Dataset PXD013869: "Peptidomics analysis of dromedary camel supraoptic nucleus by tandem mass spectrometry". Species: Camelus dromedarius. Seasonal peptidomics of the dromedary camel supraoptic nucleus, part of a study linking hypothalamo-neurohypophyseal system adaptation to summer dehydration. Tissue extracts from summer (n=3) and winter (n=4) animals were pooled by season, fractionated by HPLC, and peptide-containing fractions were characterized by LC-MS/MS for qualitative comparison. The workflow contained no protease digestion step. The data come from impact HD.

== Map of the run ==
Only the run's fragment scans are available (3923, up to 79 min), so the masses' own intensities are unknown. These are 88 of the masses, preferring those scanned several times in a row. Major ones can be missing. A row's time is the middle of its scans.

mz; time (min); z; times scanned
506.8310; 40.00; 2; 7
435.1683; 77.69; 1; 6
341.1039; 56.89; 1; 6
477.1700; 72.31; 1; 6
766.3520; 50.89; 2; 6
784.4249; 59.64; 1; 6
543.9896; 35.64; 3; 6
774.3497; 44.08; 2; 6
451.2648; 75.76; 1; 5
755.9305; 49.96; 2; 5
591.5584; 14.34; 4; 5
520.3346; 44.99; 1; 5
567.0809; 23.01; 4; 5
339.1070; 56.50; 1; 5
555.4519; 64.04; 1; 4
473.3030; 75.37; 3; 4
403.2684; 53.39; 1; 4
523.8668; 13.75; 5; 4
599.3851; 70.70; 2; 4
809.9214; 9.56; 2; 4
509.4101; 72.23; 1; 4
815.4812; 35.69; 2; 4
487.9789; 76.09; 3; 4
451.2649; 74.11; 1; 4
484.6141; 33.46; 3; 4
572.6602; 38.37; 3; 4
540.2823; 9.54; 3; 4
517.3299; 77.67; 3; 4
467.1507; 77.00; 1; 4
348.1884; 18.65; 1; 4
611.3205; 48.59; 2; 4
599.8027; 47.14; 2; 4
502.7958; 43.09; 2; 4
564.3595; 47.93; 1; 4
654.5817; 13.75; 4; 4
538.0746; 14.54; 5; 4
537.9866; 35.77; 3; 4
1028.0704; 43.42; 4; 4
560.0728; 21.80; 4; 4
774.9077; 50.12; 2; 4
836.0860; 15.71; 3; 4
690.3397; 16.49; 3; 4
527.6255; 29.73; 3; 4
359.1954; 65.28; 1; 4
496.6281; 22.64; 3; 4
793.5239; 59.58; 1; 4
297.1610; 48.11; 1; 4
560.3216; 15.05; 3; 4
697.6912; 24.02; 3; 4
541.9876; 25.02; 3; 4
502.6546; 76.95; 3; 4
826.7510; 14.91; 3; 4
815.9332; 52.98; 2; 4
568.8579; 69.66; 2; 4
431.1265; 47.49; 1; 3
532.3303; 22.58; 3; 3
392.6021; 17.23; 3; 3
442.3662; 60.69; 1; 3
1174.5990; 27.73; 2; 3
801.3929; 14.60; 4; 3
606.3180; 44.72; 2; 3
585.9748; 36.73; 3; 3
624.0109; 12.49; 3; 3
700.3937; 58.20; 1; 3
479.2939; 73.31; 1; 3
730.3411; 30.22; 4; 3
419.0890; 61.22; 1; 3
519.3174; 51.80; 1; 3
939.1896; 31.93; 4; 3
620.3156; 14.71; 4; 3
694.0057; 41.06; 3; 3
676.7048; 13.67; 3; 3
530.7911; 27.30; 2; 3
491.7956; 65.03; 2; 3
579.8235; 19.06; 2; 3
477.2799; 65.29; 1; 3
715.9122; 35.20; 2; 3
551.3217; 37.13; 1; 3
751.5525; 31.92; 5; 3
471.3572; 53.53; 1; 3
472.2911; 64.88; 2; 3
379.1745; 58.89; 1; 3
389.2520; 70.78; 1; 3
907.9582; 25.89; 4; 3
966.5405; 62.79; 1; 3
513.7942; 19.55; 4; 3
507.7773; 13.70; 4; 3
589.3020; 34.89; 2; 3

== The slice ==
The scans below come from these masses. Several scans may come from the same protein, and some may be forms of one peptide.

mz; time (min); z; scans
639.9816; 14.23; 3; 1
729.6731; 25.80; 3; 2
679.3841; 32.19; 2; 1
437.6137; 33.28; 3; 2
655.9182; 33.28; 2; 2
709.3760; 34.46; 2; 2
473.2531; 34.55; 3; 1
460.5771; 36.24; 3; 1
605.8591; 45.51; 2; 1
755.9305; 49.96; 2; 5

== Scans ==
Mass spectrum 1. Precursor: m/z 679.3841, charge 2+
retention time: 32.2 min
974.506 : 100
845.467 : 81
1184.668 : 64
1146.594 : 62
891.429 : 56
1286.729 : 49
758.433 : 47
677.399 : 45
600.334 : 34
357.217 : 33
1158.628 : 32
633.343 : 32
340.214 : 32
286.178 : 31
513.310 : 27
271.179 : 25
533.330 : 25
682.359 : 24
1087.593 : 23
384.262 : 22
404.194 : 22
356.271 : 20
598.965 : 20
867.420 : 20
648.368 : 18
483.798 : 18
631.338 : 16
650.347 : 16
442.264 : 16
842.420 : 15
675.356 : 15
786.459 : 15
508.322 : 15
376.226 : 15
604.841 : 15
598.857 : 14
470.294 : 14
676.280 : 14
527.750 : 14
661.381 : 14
What each peak is:
- 376.23: y3 +PFL
- 661.38: y5 +ER
- 758.43: y6 +P
- 845.47: y7 +S
- 974.51: y8 +E
- 1087.59: y9 +L
- 1158.63: y10 +A
- 1286.73: y11 +K
- 271.18: b3 +AKA
- 384.26: b4 +L
- 513.31: b5 +E
- 600.33: b6 +S
- 604.84: b11-18^2+
- 356.27: a4
Proposed peptide: AKALESPERPFL 99%

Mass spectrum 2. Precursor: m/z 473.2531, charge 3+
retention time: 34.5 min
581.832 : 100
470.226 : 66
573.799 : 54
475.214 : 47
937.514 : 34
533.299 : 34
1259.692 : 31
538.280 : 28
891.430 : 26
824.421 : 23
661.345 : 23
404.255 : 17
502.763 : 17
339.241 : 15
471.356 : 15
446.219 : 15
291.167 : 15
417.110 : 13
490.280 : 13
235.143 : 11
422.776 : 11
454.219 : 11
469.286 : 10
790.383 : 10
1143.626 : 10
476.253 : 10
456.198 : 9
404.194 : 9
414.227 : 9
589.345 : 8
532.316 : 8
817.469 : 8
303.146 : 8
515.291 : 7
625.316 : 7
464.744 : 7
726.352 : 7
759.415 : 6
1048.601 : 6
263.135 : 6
What each peak is:
- 303.15: y2 +HF
- 404.19: y3 +T
- 661.35: y5 +KE
- 790.38: y6 +E
- 891.43: y7 +T
- 446.22: y7^2+
- 502.76: y8^2+ +I
- 538.28: y9^2+ +A
- 573.80: y10^2+ +A
- 1259.69: y11 +I
Proposed peptide: GTIAAITEKETHF 99%

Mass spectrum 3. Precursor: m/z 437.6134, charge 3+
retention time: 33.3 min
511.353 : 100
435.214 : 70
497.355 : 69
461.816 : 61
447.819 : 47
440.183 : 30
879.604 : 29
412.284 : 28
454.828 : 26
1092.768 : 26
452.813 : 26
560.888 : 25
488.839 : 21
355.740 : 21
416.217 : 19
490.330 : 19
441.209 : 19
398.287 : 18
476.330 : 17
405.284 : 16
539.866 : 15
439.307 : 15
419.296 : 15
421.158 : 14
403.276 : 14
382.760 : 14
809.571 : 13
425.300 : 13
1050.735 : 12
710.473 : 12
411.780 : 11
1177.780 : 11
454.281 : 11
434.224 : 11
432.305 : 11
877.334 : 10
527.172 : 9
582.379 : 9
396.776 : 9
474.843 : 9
What each peak is:
- 454.28: b4
- 582.38: b5 +K
- 710.47: b6 +K
- 355.74: b6^2+
- 412.28: b7^2+ +L
- 461.82: b8^2+ +V
- 511.35: b9^2+ +V
- 560.89: b10^2+ +V
- 1177.78: b11 +G
- 403.28: b7-18^2+
- 452.81: b8-18^2+
- 398.29: internal-IRK
Proposed peptide: [+42.0106]-AAIRKKLVVVGD 99%

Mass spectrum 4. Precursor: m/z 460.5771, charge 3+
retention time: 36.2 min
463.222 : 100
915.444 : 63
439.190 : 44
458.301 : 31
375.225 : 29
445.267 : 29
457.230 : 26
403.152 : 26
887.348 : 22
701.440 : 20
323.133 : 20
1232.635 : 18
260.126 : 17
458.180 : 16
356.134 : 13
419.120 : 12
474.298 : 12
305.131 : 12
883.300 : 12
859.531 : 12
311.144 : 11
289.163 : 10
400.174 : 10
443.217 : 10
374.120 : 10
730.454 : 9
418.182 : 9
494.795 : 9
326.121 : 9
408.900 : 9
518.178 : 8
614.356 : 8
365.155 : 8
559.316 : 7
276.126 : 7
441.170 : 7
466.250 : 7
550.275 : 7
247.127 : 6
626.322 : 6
What each peak is:
- 247.13: y2 +DL
- 375.23: y3 +K
- 474.30: y4 +V
- 859.53: y8
- 494.80: y9^2+ +E
- 559.32: y10^2+ +E
- 1232.64: y11 +D
Proposed peptide: FDEEGSKIVKDL 90%

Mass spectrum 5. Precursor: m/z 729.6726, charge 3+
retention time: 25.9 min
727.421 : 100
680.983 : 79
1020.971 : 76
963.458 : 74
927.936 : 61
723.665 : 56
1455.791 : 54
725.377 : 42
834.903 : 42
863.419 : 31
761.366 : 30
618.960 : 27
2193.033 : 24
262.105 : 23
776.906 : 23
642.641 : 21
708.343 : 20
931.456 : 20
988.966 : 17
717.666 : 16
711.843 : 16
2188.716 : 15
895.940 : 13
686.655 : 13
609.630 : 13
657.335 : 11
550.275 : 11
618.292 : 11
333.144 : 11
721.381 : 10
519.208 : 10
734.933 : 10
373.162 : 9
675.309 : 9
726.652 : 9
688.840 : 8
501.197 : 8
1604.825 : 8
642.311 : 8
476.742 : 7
What each peak is:
- 262.11: y2 +DQ
- 333.14: y3 +A
- 519.21: y5 +GE
- 642.31: y16^3+
- 711.84: b11^2+
- 761.37: b12^2+ +V
- 834.90: b13^2+ +F
- 863.42: b14^2+ +G
- 927.94: b15^2+ +E
- 963.46: b16^2+ +A
- 1020.97: b17^2+ +D
- 501.20: y5-18
- 708.34: precursor-64^3+
- 723.67: precursor-18^3+
Proposed peptide: DFENM[+15.9949]KRKQNDVFGEADQ 90%

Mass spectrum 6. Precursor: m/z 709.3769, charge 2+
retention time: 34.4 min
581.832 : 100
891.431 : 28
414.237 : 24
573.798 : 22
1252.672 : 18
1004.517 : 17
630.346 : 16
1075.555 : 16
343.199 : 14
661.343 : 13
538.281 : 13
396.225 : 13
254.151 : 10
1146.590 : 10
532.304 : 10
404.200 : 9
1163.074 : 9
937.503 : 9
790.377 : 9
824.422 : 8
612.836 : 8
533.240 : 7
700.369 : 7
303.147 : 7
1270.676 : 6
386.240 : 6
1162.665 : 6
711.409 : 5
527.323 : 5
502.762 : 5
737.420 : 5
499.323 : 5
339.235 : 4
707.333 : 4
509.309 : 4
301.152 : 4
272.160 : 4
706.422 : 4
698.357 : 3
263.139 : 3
Same neutral mass as scan 2, in a different charge state and at about the same time. Recurring here: scan 2's y2, y3, y5, y6, y7, y8^2+, y9^2+ and y10^2+.
What each peak is:
- 303.15: y2 +HF
- 404.20: y3 +T
- 533.24: y4 +E
- 661.34: y5 +K
- 790.38: y6 +E
- 891.43: y7 +T
- 1004.52: y8 +I
- 502.76: y8^2+
- 1075.56: y9 +A
- 538.28: y9^2+
- 1146.59: y10 +A
- 573.80: y10^2+
- 630.35: y11^2+ +I
- 272.16: b3 +GTI
- 343.20: b4 +A
- 414.24: b5 +A
- 527.32: b6 +I
- 1252.67: b12
- 254.15: b3-18
- 396.23: b5-18
- 509.31: b6-18
- 386.24: a5
- 499.32: a6
- 700.37: precursor-18^2+
Proposed peptide: GTIAAITEKETHF 99%

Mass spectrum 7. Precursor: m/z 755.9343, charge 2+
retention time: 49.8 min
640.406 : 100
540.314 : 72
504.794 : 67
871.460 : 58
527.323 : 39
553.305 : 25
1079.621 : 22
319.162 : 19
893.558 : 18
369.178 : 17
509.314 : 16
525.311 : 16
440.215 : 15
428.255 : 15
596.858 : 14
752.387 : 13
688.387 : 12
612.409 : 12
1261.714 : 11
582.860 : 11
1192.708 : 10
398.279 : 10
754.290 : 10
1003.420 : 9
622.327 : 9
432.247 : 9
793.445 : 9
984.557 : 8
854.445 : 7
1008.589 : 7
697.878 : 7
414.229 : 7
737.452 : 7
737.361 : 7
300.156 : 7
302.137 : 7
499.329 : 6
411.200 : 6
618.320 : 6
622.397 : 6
What each peak is:
- 319.16: y3 +SNV
- 432.25: y4 +L
- 618.32: y6 +DA
- 871.46: y9 +PGV
- 984.56: y10 +L
- 300.16: b3 +LEG
- 428.26: b4 +K
- 527.32: b5 +V
- 640.41: b6 +L
- 737.45: b7 +P
- 893.56: b9 +GV
- 1008.59: b10 +D
- 504.79: b10^2+
- 1079.62: b11 +A
- 540.31: b11^2+
- 1192.71: b12 +L
- 596.86: b12^2+
- 302.14: y3-17
- 414.23: y4-18
- 854.45: y9-17
- 509.31: b5-18
- 622.40: b6-18
- 1261.71: b13-18
- 688.39: b14-18^2+
- 499.33: a5
- 612.41: a6
- 369.18: internal-PGVD
- 398.28: internal-GKVL
- 440.22: internal-PGVDA
- 553.31: internal-PGVDAL
Proposed peptide: LEGKVLPGVDALSNV 99%

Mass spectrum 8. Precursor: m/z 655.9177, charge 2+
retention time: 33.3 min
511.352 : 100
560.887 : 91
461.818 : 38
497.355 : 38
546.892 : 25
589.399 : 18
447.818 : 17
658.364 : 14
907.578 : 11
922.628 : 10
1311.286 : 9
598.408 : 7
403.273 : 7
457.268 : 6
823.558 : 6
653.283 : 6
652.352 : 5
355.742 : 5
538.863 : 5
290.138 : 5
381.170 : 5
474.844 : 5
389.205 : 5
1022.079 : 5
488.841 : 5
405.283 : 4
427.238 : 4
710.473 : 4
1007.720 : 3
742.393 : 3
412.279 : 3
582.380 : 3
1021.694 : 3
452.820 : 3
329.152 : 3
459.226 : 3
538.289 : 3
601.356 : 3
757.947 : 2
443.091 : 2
Same neutral mass as scan 3, at another charge and at about the same time. Shared peaks include scan 3's b5, b6, b6^2+, b7^2+, b8^2+, b9^2+ and b10^2+.
What each peak is:
- 290.14: y3 +VGD
- 389.21: y4 +V
- 601.36: y6 +LV
- 582.38: b5
- 710.47: b6 +K
- 355.74: b6^2+
- 823.56: b7 +L
- 412.28: b7^2+
- 922.63: b8 +V
- 461.82: b8^2+
- 1021.69: b9 +V
- 511.35: b9^2+
- 560.89: b10^2+ +V
- 589.40: b11^2+ +G
- 403.27: b7-18^2+
- 452.82: b8-18^2+
Proposed peptide: [+42.0106]-AAIRKKLVVVGD 95%

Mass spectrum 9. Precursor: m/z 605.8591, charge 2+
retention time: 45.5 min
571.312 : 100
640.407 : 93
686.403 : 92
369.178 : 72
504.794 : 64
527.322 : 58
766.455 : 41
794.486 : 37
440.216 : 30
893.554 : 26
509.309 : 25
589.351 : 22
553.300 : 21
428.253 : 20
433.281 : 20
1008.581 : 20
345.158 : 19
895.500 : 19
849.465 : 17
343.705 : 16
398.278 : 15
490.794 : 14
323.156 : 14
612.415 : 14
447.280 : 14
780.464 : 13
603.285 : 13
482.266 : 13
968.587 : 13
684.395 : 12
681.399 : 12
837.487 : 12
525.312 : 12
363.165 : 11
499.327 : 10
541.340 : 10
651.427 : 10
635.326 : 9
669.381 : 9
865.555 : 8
Relative to scan 7, the neutral mass is about 300.15 Da lighter. Recurring here: scan 7's b4, b5, b6, b9, b10 and b10^2+. Moved by the same mass: scan 7's y9 to 571.31 (y6 here), y10 to 684.40 (y7 here).
What each peak is:
- 571.31: y6
- 684.40: y7 +L
- 968.59: y10 +GKV
- 428.25: b4
- 527.32: b5 +V
- 640.41: b6 +L
- 794.49: b8 +PG
- 893.55: b9 +V
- 447.28: b9^2+
- 1008.58: b10 +D
- 504.79: b10^2+
- 553.30: y6-18
- 509.31: b5-18
- 499.33: a5
- 612.42: a6
- 865.56: a9
- 369.18: internal-PGVD
- 398.28: internal-GKVL
- 440.22: internal-PGVDA
Proposed peptide: LEGKVLPGVDAL 99%

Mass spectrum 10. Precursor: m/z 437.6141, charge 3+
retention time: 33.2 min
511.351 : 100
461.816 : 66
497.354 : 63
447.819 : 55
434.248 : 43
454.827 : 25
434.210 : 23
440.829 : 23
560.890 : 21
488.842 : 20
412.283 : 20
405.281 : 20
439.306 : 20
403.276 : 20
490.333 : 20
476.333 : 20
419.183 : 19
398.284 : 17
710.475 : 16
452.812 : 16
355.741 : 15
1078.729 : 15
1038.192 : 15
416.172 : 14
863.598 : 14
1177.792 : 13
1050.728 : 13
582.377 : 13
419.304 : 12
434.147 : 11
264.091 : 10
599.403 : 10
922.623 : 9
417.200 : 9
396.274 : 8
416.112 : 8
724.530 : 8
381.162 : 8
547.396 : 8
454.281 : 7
The same neutral mass as scan 8, at another charge and at about the same time. The peaks in common include scan 8's b5, b6, b6^2+, b7^2+, b8, b8^2+, b9^2+ and b10^2+.
What each peak is:
- 599.40: y11^2+
- 454.28: b4
- 582.38: b5 +K
- 710.48: b6 +K
- 355.74: b6^2+
- 412.28: b7^2+ +L
- 922.62: b8 +V
- 461.82: b8^2+
- 511.35: b9^2+ +V
- 560.89: b10^2+ +V
- 1177.79: b11 +G
- 403.28: b7-18^2+
- 452.81: b8-18^2+
Proposed peptide: [+42.0106]-AAIRKKLVVVGD 99%

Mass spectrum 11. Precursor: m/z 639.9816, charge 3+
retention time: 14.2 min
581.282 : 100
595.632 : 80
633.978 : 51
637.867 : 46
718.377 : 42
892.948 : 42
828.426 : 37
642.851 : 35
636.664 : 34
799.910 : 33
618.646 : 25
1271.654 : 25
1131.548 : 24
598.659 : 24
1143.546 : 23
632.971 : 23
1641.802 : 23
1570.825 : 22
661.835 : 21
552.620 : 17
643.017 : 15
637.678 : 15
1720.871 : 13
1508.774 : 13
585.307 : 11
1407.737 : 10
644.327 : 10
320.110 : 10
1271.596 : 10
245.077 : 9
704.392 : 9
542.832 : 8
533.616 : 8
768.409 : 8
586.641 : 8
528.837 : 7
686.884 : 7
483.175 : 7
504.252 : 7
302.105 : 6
What each peak is:
- 320.11: y3 +GED
- 483.18: y4 +Y
- 1641.80: y13
- 661.84: b10^2+
- 718.38: b11^2+ +I
- 799.91: b12^2+ +Y
- 828.43: b13^2+ +G
- 892.95: b14^2+ +E
- 245.08: y2-18
- 302.11: y3-18
- 1720.87: b14-64
- 618.65: precursor-64^3+
- 633.98: precursor-18^3+
Proposed peptide: FEEM[+15.9949]KRKKNDIYGED 90%

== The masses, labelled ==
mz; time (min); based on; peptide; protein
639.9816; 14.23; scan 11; FEEM[+15.9949]KRKKNDIYGED; a variant or close relative of Rab GDP dissociation inhibitor (A0A5N4C2A3)
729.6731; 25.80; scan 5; DFENM[+15.9949]KRKQNDVFGEADQ; Rab GDP dissociation inhibitor (A0A5N4C2A3)
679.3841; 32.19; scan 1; AKALESPERPFL; Phosphoglycerate kinase (A0A5N4C286)
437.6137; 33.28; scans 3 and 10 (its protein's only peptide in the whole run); [+42.0106]-AAIRKKLVVVGD; Rho-related GTP-binding protein RhoB (A0A5N4D6M0) (rests on one peptide)
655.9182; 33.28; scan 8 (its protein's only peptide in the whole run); [+42.0106]-AAIRKKLVVVGD; Rho-related GTP-binding protein RhoB (A0A5N4D6M0) (rests on one peptide)
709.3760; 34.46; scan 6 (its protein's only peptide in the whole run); GTIAAITEKETHF; Sodium-and chloride-dependent GABA transporter 3 (A0A5N4D029) (rests on one peptide)
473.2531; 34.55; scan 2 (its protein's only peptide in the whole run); GTIAAITEKETHF; Sodium-and chloride-dependent GABA transporter 3 (A0A5N4D029) (rests on one peptide)
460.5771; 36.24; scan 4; FDEEGSKIVKDL; Phosphoglycerate kinase (A0A5N4C286)
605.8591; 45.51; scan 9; LEGKVLPGVDAL; Phosphoglycerate kinase (A0A5N4C286)
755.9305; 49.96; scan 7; LEGKVLPGVDALSNV; Phosphoglycerate kinase (A0A5N4C286)

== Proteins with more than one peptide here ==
- Scans 1, 4, 7 and 9: 4 peptides of Phosphoglycerate kinase (Cadr_000003108, A0A5N4C286). These scans cover residues 198-209, 258-269 and 403-417 of its 417 residues.
- Scans 5 and 11: 2 peptides of Rab GDP dissociation inhibitor (Cadr_000002464, A0A5N4C2A3) or of its close relatives.